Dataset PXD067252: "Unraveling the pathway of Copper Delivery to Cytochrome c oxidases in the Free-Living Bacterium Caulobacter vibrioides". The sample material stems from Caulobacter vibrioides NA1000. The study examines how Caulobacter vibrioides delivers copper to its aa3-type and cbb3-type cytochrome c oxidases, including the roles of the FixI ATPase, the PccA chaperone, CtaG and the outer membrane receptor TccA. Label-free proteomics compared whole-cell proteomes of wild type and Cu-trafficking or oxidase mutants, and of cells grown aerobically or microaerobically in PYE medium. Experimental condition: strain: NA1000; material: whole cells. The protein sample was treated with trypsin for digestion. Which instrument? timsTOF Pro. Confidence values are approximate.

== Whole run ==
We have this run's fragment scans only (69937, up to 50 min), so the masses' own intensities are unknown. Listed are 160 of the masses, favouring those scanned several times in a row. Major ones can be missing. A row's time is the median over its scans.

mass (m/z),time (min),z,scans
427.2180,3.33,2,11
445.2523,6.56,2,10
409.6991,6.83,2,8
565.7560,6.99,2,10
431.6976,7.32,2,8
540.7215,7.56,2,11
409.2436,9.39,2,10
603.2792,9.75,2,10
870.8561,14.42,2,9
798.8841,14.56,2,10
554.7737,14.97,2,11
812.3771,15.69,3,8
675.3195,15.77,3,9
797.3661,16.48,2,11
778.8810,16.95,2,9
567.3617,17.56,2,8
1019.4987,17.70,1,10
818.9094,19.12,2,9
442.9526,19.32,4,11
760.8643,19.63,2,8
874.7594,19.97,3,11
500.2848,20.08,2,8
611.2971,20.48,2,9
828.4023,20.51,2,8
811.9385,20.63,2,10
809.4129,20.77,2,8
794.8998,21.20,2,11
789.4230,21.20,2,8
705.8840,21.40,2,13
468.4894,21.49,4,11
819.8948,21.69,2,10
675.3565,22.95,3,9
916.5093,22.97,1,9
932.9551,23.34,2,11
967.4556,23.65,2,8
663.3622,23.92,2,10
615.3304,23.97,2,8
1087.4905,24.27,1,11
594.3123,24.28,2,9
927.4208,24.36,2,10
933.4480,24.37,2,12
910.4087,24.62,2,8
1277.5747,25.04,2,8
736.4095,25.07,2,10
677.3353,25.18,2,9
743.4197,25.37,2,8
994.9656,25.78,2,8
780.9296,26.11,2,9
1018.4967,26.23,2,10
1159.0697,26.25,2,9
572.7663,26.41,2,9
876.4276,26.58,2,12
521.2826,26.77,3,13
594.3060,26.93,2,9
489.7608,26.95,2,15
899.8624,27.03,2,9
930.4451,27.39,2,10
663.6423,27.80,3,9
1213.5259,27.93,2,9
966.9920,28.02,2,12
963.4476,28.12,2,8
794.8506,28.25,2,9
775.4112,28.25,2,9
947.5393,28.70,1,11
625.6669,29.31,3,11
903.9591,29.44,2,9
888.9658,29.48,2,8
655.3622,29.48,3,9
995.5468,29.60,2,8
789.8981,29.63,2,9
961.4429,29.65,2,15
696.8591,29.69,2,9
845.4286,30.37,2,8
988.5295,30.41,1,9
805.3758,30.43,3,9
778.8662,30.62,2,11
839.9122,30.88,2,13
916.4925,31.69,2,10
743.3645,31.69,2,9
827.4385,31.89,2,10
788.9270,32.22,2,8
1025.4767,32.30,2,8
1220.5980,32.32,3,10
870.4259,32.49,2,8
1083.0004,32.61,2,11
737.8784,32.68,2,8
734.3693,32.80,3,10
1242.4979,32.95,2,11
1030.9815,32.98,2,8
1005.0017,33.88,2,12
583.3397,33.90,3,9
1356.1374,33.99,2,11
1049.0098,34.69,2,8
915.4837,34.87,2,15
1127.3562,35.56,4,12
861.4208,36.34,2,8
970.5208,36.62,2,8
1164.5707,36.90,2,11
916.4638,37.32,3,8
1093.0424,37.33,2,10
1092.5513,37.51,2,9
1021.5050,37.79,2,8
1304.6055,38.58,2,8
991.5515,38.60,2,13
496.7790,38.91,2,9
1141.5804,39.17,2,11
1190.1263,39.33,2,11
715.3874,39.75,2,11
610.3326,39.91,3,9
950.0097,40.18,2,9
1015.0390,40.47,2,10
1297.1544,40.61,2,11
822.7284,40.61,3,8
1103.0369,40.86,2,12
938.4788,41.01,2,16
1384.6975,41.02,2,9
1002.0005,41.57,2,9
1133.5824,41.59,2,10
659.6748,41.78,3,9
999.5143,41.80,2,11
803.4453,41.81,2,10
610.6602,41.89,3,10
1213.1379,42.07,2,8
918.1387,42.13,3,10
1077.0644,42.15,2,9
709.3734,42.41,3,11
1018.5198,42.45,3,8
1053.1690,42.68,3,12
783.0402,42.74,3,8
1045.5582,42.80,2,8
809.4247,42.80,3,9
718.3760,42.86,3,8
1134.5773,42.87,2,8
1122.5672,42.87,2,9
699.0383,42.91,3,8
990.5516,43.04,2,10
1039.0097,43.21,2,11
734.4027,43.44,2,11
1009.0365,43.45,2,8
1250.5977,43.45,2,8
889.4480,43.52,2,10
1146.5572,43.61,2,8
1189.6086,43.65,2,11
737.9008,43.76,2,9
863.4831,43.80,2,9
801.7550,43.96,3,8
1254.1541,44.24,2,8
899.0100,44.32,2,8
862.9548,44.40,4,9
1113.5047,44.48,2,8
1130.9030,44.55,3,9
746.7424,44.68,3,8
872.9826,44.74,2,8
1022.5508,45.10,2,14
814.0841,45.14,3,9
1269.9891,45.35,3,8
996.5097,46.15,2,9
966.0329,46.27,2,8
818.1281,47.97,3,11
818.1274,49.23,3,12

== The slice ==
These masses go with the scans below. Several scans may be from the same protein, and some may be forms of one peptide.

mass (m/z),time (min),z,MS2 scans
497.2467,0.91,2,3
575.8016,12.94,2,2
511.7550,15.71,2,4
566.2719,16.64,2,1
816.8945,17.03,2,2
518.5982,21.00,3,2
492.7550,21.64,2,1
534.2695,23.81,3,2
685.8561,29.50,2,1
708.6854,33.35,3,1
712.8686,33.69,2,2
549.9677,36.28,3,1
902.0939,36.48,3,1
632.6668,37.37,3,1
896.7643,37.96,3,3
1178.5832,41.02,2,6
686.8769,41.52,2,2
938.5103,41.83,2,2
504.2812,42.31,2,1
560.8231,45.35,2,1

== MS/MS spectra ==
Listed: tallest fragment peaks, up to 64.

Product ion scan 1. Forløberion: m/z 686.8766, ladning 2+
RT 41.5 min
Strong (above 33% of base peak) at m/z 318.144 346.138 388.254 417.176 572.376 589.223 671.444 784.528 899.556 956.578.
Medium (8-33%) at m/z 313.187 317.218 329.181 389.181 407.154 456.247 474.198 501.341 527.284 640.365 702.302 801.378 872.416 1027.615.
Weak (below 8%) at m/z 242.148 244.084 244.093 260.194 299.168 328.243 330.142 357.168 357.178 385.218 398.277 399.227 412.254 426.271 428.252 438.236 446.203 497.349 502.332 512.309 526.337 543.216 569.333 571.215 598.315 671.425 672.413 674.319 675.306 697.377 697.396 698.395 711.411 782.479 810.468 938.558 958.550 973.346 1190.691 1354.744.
Fragment annotation: internal LAG at 242.148, internal AGD at 244.093, y2 at 260.194, internal ALAG at 313.187, y3 at 317.218, a3 at 318.144, b3 at 346.138, internal AGDI at 357.178, y4 at 388.254, a4 at 389.181, internal YAGD at 407.154, b4 at 417.176, a5 at 446.203, b5 at 474.198, y5 at 501.341, b6-H2O at 571.215, y6 at 572.376, b6 at 589.223, y7 at 671.444, a7 at 674.319, b7 at 702.302, y8 at 784.528, b8 at 801.378, b9 at 872.416, y9 at 899.556, y10-H2O at 938.558, y10 at 956.578, y11 at 1027.615
Best match: [-18.0106]-EAYAGDIVALAGLK (confidence 0.75); something else (confidence 0.25)
Protein: Elongation factor G (fusA, B8H414), if the peptide is right

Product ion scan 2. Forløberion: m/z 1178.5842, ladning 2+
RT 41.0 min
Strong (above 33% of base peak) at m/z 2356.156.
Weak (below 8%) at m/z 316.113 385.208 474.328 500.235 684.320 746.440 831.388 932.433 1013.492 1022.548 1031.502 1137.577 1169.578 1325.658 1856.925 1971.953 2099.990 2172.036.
Fragment annotation: internal AED at 316.113, b4 at 385.208, y4 at 474.328, b5 at 500.235, b7 at 684.320, y7 at 746.440, b8 at 831.388, b9 at 932.433, b10-H2O at 1013.492, y9 at 1022.548, b10 at 1031.502, y10 at 1137.577, precursor-H2O++ at 1169.578, y12 at 1325.658, y17 at 1856.925, y18 at 1971.953, y20 at 2172.036, precursor at 2356.156
Best match: LAAEDPSFTVSTDFESGQTILK (confidence 0.99)
Protein: Elongation factor G (fusA, B8H414)

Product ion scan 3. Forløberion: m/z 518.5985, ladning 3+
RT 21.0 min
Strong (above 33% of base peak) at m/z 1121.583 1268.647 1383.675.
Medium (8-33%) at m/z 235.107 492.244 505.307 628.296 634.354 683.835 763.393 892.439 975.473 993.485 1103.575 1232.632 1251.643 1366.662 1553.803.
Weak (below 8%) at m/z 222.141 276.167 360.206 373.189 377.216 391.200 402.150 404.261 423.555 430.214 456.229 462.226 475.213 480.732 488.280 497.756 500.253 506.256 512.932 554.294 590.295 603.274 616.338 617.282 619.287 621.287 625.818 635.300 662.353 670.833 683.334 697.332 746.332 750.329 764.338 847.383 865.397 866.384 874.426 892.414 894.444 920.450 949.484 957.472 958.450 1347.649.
Fragment annotation: internal FKT at 377.216, internal DFK at 391.200, y3 at 404.261, y10+++ at 423.555, y4-NH3 at 488.280, internal DFKT at 492.244, y4 at 505.307, y5-H2O at 616.338, b11-H2O++ at 617.282, y10-H2O++ at 625.818, y5 at 634.354, b6 at 662.353, y11-H2O++ at 683.334, y11-NH3++ at 683.835, y6 at 763.393, y7-H2O at 874.426, y7 at 892.439, y8-H2O at 975.473, y8 at 993.485, y9-H2O at 1103.575, y9 at 1121.583, y10 at 1268.647, y11-NH3 at 1366.662, y11 at 1383.675
Best match: GIDFKTEEETTRK (confidence 0.99)
Protein: Elongation factor G (fusA, B8H414)

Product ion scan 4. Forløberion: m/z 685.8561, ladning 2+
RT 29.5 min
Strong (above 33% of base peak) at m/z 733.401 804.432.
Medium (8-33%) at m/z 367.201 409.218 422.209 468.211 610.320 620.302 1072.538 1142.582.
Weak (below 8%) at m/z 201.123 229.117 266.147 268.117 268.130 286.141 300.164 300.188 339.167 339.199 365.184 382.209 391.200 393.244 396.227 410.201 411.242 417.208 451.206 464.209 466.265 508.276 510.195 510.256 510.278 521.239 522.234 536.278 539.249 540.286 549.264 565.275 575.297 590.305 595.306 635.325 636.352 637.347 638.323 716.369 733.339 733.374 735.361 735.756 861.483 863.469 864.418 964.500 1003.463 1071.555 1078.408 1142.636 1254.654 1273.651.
Fragment annotation: a2 at 201.123, b2 at 229.117, internal N[-17.0265]IG at 268.130, internal AN[-17.0265]IG at 339.167, internal IGAP at 339.199, y6++ at 367.201, y3 at 409.218, b5 at 510.256, y10++ at 536.278, b6-H2O at 549.264, a7 at 610.320, b7-H2O at 620.302, y5 at 636.352, b7 at 638.323, y6-NH3 at 716.369, y6 at 733.401, b8 at 735.361, y7 at 804.432, y10 at 1071.555, y11 at 1142.582
Best match: VEAN[-17.0265]IGAPQVAYR (confidence 0.70); something else (confidence 0.30)
Protein: Elongation factor G (fusA, B8H414), if the peptide is right

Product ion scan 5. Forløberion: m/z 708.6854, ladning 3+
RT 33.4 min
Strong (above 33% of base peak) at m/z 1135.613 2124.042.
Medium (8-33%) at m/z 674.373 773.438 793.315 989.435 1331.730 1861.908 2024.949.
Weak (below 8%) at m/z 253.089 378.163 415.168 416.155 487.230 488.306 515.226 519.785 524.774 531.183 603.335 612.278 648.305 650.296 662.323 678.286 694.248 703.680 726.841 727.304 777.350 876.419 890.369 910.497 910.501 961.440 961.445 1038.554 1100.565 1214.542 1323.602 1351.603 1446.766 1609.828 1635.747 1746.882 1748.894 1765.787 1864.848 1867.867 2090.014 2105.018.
Fragment annotation: b3 at 378.163, internal YDH at 416.155, a4 at 487.230, y4 at 488.306, b4 at 515.226, y9++ at 519.785, internal DHYD at 531.183, y5 at 603.335, internal PQHVAD at 648.305, a5 at 650.296, y6 at 674.373, b5 at 678.286, y7 at 773.438, b6 at 793.315, b7 at 890.369, y8 at 910.501, a8 at 961.440, b8 at 989.435, y9 at 1038.554, y10 at 1135.613, b10 at 1214.542, y12 at 1331.730, b11 at 1351.603, y13 at 1446.766, y14 at 1609.828, y15 at 1746.882, b15 at 1765.787, y16 at 1861.908, b16 at 1864.848, y17 at 2024.949, precursor at 2124.042
Best match: VYDHYDPVPQHVADEVIK (confidence 0.99)
Protein: Elongation factor G (fusA, B8H414)

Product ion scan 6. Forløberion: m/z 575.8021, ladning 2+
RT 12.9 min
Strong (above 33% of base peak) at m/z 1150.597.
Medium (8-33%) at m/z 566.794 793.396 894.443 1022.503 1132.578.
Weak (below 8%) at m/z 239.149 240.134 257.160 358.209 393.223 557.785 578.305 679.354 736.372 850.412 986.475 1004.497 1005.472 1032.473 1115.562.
Fragment annotation: b2-H2O at 239.149, b2-NH3 at 240.134, b2 at 257.160, b3 at 358.209, y3 at 393.223, precursor-H2O++ at 566.794, y5 at 578.305, y6 at 679.354, y7 at 736.372, y8 at 793.396, y9 at 894.443, y10-H2O at 1004.497, y10-NH3 at 1005.472, y10 at 1022.503, precursor at 1150.597
Best match: KQTGGTGQFAR (confidence 0.99)
Protein: Elongation factor G (fusA, B8H414)

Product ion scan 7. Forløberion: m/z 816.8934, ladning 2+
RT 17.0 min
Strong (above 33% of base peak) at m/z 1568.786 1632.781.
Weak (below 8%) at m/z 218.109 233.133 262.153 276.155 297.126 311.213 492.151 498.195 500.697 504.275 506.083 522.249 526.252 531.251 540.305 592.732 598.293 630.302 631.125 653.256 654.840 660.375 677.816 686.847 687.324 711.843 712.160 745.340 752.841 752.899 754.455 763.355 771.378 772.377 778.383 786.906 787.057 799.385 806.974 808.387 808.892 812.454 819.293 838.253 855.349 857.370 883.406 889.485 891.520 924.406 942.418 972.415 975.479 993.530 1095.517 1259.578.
Fragment annotation: a2 at 233.133, y4 at 504.275, y10++ at 630.302, y11-CH4SO++ at 654.840, y5 at 660.375, y11++ at 686.847, b6 at 745.340, precursor-NH3++ at 808.387, precursor-NH3++ isotope at 808.892, y8 at 975.479, y9-NH3 at 1095.517, y10 at 1259.578
Best match: M[+15.9949]LLM[+15.9949]HSNNREDIK (confidence 0.90)
Protein: Elongation factor G (fusA, B8H414)

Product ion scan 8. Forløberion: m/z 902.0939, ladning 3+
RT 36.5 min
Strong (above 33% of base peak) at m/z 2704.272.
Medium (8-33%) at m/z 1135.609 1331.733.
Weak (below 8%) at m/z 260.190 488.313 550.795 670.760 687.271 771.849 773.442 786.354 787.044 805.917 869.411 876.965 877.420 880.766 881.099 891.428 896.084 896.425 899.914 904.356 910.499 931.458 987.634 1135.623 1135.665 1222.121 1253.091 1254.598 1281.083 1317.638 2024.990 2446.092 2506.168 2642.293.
Relative to scan 5, the neutral mass is about 580.23 Da heavier. The peaks in common include that scan's y4, y7, y8, y10, y12 and y17.
Fragment annotation: y4 at 488.313, b11++ at 687.271, y7 at 773.442, precursor-CH4SO+++ at 880.766, precursor-CH4SO+++ isotope at 881.099, precursor-H2O+++ at 896.084, precursor-NH3+++ at 896.425, y8 at 910.499, y16++ at 931.458, y10 at 1135.609, y21++ at 1253.091, y12 at 1331.733, y17 at 2024.990, precursor at 2704.272
Best match: AQFSM[+15.9949]VYDHYDPVPQHVADEVIK (confidence 0.90)
Protein: Elongation factor G (fusA, B8H414)

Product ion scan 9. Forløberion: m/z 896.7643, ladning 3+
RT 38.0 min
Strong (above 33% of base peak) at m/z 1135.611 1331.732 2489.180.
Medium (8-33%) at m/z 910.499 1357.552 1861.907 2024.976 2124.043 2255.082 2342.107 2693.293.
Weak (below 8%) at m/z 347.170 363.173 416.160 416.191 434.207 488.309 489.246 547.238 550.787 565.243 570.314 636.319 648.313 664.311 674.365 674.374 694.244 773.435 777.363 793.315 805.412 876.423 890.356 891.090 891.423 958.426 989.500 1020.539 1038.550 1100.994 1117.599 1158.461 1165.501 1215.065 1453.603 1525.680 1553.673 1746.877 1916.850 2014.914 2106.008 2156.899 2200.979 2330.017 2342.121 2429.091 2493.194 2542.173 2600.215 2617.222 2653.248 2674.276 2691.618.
Compared with scan 8, the neutral mass is about 15.99 Da lighter. The peaks in common include scan 8's y4, y7, y8, y10, y12 and y17.
Fragment annotation: b3 at 347.170, internal YDH at 416.160, b4-H2O at 416.191, b4 at 434.207, y4 at 488.309, b5-H2O at 547.238, b5 at 565.243, a6 at 636.319, internal PQHVAD at 648.313, b6 at 664.311, y6 at 674.374, y7 at 773.435, y14++ at 805.412, precursor-NH3+++ at 891.090, precursor-NH3+++ isotope at 891.423, y8 at 910.499, b16++ at 958.426, y9-H2O at 1020.539, y9 at 1038.550, b19++ at 1100.994, y10-H2O at 1117.599, y10 at 1135.611, y12 at 1331.732, b11 at 1357.552, a13 at 1525.680, b13 at 1553.673, y15 at 1746.877, y16 at 1861.907, b17 at 2014.914, y17 at 2024.976, y18 at 2124.043, b19 at 2200.979, y19 at 2255.082, b20 at 2330.017, y20 at 2342.107, b21 at 2429.091, y21 at 2489.180, b22 at 2542.173, y22-NH3 at 2600.215, y22 at 2617.222
Best match: AQFSMVYDHYDPVPQHVADEVIK (confidence 0.99)
Protein: Elongation factor G (fusA, B8H414)

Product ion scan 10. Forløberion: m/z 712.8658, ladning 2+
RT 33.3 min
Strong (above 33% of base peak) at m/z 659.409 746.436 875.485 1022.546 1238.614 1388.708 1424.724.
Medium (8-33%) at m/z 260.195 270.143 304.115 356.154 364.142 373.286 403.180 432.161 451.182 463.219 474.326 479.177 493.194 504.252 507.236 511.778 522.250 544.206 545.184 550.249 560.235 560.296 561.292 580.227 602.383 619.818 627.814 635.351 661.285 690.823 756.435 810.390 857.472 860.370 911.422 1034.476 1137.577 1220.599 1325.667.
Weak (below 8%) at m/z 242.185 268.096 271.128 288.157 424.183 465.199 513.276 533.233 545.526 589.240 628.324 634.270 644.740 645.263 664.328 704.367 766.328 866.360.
Relative to scan 2, the neutral mass is about 931.44 Da lighter. Recurring here: that scan's y4, y7, y9, y10 and y12.
Fragment annotation: y2-H2O at 242.185, y2 at 260.195, b3-H2O at 270.143, b3 at 288.157, internal STD at 304.115, y3 at 373.286, b4 at 403.180, internal STDF at 451.182, y4 at 474.326, internal DFES at 479.177, internal TDFE at 493.194, y9++ at 511.778, a5 at 522.250, b5 at 550.249, y10-H2O++ at 560.296, y5 at 602.383, y11++ at 619.818, y6 at 659.409, b6-H2O at 661.285, precursor-NH3++ at 704.367, y7 at 746.436, b7 at 766.328, y8-H2O at 857.472, y8 at 875.485, y9 at 1022.546, y10 at 1137.577, y11-H2O at 1220.599, y11 at 1238.614, y12 at 1325.667, precursor at 1424.724
Best match: VSTDFESGQTILK (confidence 0.99)
Protein: Elongation factor G (fusA, B8H414)

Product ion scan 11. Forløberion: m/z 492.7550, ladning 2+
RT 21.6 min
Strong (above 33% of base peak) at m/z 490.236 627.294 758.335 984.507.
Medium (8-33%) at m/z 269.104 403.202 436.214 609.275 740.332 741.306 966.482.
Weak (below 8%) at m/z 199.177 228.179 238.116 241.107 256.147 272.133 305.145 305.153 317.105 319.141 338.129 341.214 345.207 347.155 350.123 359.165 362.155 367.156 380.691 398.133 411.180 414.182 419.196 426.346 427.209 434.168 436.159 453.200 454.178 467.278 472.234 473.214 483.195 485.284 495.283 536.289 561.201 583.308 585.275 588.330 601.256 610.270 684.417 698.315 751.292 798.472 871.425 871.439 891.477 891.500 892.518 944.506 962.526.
Fragment annotation: a2 at 199.177, internal MH at 269.104, y2-NH3 at 272.133, y5-H2O++ at 305.145, y3 at 403.202, y7-H2O++ at 427.209, y7++ at 436.214, y4-NH3 at 473.214, y4 at 490.236, y5-NH3 at 610.270, y5 at 627.294, y6-H2O at 740.332, y6-NH3 at 741.306, y6 at 758.335, y7 at 871.425, precursor at 984.507
Best match: LLMHSNNR (confidence 0.99)
Protein: Elongation factor G (fusA, B8H414)

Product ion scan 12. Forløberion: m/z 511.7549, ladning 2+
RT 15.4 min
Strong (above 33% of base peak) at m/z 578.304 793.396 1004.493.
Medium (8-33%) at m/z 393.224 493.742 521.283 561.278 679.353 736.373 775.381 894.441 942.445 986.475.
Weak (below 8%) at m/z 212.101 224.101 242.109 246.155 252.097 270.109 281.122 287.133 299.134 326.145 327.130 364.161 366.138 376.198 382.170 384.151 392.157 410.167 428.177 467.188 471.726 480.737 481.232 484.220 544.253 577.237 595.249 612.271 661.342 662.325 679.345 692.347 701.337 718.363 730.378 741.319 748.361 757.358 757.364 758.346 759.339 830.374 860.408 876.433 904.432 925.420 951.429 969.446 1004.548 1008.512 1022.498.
Against scan 6, the neutral mass is about 128.09 Da lighter. The peaks in common include that scan's y3, y5, y6, y7, y8 and y9.
Fragment annotation: b2-H2O at 212.101, y2 at 246.155, b3-NH3 at 270.109, b3 at 287.133, b4-H2O at 326.145, b4-NH3 at 327.130, y3-NH3 at 376.198, y3 at 393.224, b5-NH3 at 428.177, b6-H2O at 484.220, y4 at 521.283, y5-NH3 at 561.278, y5 at 578.304, b7-H2O at 612.271, y6-H2O at 661.342, y6-NH3 at 662.325, y6 at 679.353, y7-H2O at 718.363, y7 at 736.373, b8-H2O at 759.339, y8-H2O at 775.381, y8 at 793.396, b9-H2O at 830.374, y9-H2O at 876.433, y9 at 894.441, precursor at 1022.498
Best match: QTGGTGQFAR (confidence 0.99)
Protein: Elongation factor G (fusA, B8H414)

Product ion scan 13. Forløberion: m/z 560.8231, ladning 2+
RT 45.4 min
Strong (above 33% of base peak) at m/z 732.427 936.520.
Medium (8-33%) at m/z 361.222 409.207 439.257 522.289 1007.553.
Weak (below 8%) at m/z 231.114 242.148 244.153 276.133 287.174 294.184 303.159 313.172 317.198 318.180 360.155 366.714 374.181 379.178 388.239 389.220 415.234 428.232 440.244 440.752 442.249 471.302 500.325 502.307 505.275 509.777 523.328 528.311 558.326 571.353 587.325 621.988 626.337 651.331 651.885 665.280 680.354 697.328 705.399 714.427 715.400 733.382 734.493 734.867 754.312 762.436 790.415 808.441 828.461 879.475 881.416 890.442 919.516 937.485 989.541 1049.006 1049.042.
Fragment annotation: b3 at 242.148, internal AGF at 276.133, y2 at 294.184, a4 at 361.222, y6++ at 366.714, b4 at 389.220, y3 at 409.207, internal GFPL at 415.234, internal PLID at 439.257, y7++ at 440.244, y4-NH3 at 505.275, y4 at 522.289, y6-H2O at 714.427, y6-NH3 at 715.400, y6 at 732.427, y8 at 936.520, y9-H2O at 989.541, y9 at 1007.553
Best match: LAGFPLIDFK (confidence 0.99)
Protein: Elongation factor G (fusA, B8H414)

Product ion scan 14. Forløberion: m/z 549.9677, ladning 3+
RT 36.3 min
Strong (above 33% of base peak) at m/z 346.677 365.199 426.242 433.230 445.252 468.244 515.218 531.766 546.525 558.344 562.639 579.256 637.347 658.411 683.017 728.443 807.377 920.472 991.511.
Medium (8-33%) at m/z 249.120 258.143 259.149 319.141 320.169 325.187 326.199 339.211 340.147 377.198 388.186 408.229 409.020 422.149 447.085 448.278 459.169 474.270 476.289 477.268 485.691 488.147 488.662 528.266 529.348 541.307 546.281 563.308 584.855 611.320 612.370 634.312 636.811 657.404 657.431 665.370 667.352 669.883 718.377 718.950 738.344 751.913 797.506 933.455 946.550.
Fragment annotation: b5++ at 346.677, y4 at 445.252, y5-NH3 at 541.307, b4-H2O at 546.281, y5 at 558.344, y6 at 657.404, y7 at 728.443, b6 at 807.377, b7 at 920.472, b8 at 991.511
Best match: FYRPQDIAVLNGVR (confidence 0.90)
Protein: MerR-family transcriptional regulator (CCNA_01434, A0A0H3C832)

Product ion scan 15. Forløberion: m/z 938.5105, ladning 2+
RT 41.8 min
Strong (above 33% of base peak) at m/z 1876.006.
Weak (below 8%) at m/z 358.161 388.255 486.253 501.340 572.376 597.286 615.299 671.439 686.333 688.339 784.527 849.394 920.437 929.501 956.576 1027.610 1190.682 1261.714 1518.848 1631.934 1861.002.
Fragment annotation: b3 at 358.161, y4 at 388.255, b4 at 486.253, y5 at 501.340, y6 at 572.376, b5-H2O at 597.286, b5 at 615.299, y7 at 671.439, b6 at 686.333, b13++ at 688.339, y8 at 784.527, b7 at 849.394, b8 at 920.437, precursor-H2O++ at 929.501, y10 at 956.576, y11 at 1027.610, y12 at 1190.682, y13 at 1261.714, y15 at 1518.848, y16 at 1631.934, precursor at 1876.006
Best match: EDIKEAYAGDIVALAGLK (confidence 0.99)
Protein: Elongation factor G (fusA, B8H414)

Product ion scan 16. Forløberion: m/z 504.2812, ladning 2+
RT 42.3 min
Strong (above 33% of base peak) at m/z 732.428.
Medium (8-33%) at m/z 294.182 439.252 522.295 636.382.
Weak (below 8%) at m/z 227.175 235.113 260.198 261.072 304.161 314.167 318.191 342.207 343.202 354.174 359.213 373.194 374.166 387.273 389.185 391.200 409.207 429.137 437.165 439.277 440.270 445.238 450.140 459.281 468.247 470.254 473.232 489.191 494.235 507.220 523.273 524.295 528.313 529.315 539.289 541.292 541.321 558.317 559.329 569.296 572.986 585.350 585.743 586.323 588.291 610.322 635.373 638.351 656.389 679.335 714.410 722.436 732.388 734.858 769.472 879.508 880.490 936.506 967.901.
Compared with scan 13, this peptide measures about 113.08 Da lighter. The peaks in common include that scan's y2, y3, y4, y6 and y8.
Fragment annotation: internal LI at 227.175, y2 at 294.182, y5++ at 318.191, b4 at 373.194, y3-H2O at 391.200, y3 at 409.207, internal PLID at 439.252, y4 at 522.295, internal PLIDF at 586.323, y5 at 635.373, y6-H2O at 714.410, y6 at 732.428, y7 at 879.508, y8 at 936.506
Best match: AGFPLIDFK (confidence 0.99)
Protein: Elongation factor G (fusA, B8H414)

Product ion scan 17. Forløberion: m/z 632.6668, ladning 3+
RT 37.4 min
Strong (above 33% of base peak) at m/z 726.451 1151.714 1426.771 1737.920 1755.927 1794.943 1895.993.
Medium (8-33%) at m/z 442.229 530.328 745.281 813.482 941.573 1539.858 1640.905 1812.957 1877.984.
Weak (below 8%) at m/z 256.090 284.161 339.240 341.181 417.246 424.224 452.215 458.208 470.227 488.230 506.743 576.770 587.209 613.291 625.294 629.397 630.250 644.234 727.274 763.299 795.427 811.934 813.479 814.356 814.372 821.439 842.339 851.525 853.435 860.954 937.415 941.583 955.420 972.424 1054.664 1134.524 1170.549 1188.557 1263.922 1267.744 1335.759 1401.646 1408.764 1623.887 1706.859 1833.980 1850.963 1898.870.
Fragment annotation: no assignments
Best match: not identified

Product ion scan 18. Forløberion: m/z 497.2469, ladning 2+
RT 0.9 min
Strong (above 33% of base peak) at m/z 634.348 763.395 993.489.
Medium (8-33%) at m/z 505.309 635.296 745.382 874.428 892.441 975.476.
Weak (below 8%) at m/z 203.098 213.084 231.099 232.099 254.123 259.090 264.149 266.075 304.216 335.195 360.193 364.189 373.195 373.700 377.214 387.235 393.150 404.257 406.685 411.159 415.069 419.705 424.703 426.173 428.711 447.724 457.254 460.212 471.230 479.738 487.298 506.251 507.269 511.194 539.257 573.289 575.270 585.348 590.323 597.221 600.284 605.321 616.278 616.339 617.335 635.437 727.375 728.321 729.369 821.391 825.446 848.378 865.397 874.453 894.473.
Compared with scan 3, this peptide measures about 560.29 Da lighter. Recurring here: scan 3's y3, y4, y5, y6 and y7.
Fragment annotation: b2-H2O at 213.084, b2 at 231.099, internal EE at 259.090, y6-H2O++ at 373.195, y3-NH3 at 387.235, y3 at 404.257, y4-H2O at 487.298, y4 at 505.309, y5-H2O at 616.339, y5-NH3 at 617.335, y5 at 634.348, y6-H2O at 745.382, y6 at 763.395, y7-H2O at 874.428, y7 at 892.441, precursor at 993.489
Best match: TEEETTRK (confidence 0.99)
Protein: Elongation factor G (fusA, B8H414)

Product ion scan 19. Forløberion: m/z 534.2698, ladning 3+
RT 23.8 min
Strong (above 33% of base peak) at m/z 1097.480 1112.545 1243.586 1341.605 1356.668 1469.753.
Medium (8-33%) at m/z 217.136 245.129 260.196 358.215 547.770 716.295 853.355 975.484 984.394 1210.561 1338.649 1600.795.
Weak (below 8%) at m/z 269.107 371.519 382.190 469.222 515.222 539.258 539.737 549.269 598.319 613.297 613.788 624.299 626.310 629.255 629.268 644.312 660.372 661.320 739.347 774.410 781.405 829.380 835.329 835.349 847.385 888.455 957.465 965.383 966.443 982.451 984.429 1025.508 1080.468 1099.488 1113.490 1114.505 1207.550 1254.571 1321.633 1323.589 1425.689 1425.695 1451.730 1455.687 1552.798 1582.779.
Fragment annotation: a2 at 217.136, b2 at 245.129, y2 at 260.196, internal MH at 269.107, b3 at 358.215, internal LMH at 382.190, internal LMHS at 469.222, internal NRED at 515.222, y9-H2O++ at 547.770, b9++ at 549.269, a5 at 598.319, y10-H2O++ at 613.297, b10++ at 613.788, b5 at 626.310, y5 at 660.372, y6 at 774.410, y7 at 888.455, y8-H2O at 957.465, y8 at 975.484, y9 at 1112.545, y10 at 1243.586, b11-H2O at 1323.589, y11-H2O at 1338.649, b11 at 1341.605, y11 at 1356.668, y12-H2O at 1451.730, y12 at 1469.753, precursor at 1600.795
Best match: MLLMHSNNREDIK (confidence 0.99)
Protein: Elongation factor G (fusA, B8H414)

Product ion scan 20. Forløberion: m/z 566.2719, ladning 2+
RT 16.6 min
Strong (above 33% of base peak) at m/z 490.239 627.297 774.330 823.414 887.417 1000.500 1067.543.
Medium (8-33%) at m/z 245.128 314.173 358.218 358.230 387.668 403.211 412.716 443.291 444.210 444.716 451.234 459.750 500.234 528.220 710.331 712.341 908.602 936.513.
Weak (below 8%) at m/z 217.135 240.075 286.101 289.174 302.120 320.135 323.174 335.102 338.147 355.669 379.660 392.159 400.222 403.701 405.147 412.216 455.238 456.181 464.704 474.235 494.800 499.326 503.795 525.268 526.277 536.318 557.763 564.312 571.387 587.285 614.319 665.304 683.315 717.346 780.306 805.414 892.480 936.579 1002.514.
Against scan 11, this peptide measures about 147.03 Da heavier. Shared peaks include that scan's y3, y4 and y5.
Fragment annotation: a2 at 217.135, b2 at 245.128, y6-CH4SO++ at 355.669, b3 at 358.218, y6++ at 387.668, y3 at 403.211, y7-CH4SO++ at 412.216, y7++ at 444.210, y4 at 490.239, precursor-NH3++ at 557.763, y5 at 627.297, y6-CH4SO at 710.331, y6 at 774.330, y7-CH4SO at 823.414, y7 at 887.417, y8 at 1000.500
Best match: MLLM[+15.9949]HSNNR (confidence 0.99)
Protein: Elongation factor G (fusA, B8H414)

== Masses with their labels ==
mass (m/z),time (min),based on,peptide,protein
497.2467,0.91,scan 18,TEEETTRK,fusA
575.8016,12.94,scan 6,KQTGGTGQFAR,fusA
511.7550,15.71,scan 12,QTGGTGQFAR,fusA
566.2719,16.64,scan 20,MLLM[+15.9949]HSNNR,fusA
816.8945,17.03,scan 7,M[+15.9949]LLM[+15.9949]HSNNREDIK,fusA
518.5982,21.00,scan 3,GIDFKTEEETTRK,fusA
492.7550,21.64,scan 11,LLMHSNNR,fusA
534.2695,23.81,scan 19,MLLMHSNNREDIK,fusA
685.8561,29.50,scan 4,VEAN[-17.0265]IGAPQVAYR (uncertain),"fusA, if the peptide is right"
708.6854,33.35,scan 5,VYDHYDPVPQHVADEVIK,fusA
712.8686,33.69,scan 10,VSTDFESGQTILK,fusA
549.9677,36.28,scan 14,FYRPQDIAVLNGVR,MerR-family transcriptional regulator (A0A0H3C832)
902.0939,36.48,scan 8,AQFSM[+15.9949]VYDHYDPVPQHVADEVIK,fusA
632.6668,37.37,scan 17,unknown,-
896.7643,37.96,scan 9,AQFSMVYDHYDPVPQHVADEVIK,fusA
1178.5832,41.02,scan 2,LAAEDPSFTVSTDFESGQTILK,fusA
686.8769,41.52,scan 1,[-18.0106]-EAYAGDIVALAGLK (uncertain),"fusA, if the peptide is right"
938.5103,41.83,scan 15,EDIKEAYAGDIVALAGLK,fusA
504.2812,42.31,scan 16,AGFPLIDFK,fusA
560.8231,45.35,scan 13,LAGFPLIDFK,fusA

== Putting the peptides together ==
- Scans 2, 3, 5, 6, 7, 8, 9, 10, 11, 12, 13, 15, 16, 18, 19 and 20: 14 peptides of Elongation factor G (fusA, B8H414). These scans cover residues 290-302, 355-381, 431-452, 499-509, 555-564 and 667-689 of its 692 residues. Scans 1 and 4 may belong here too.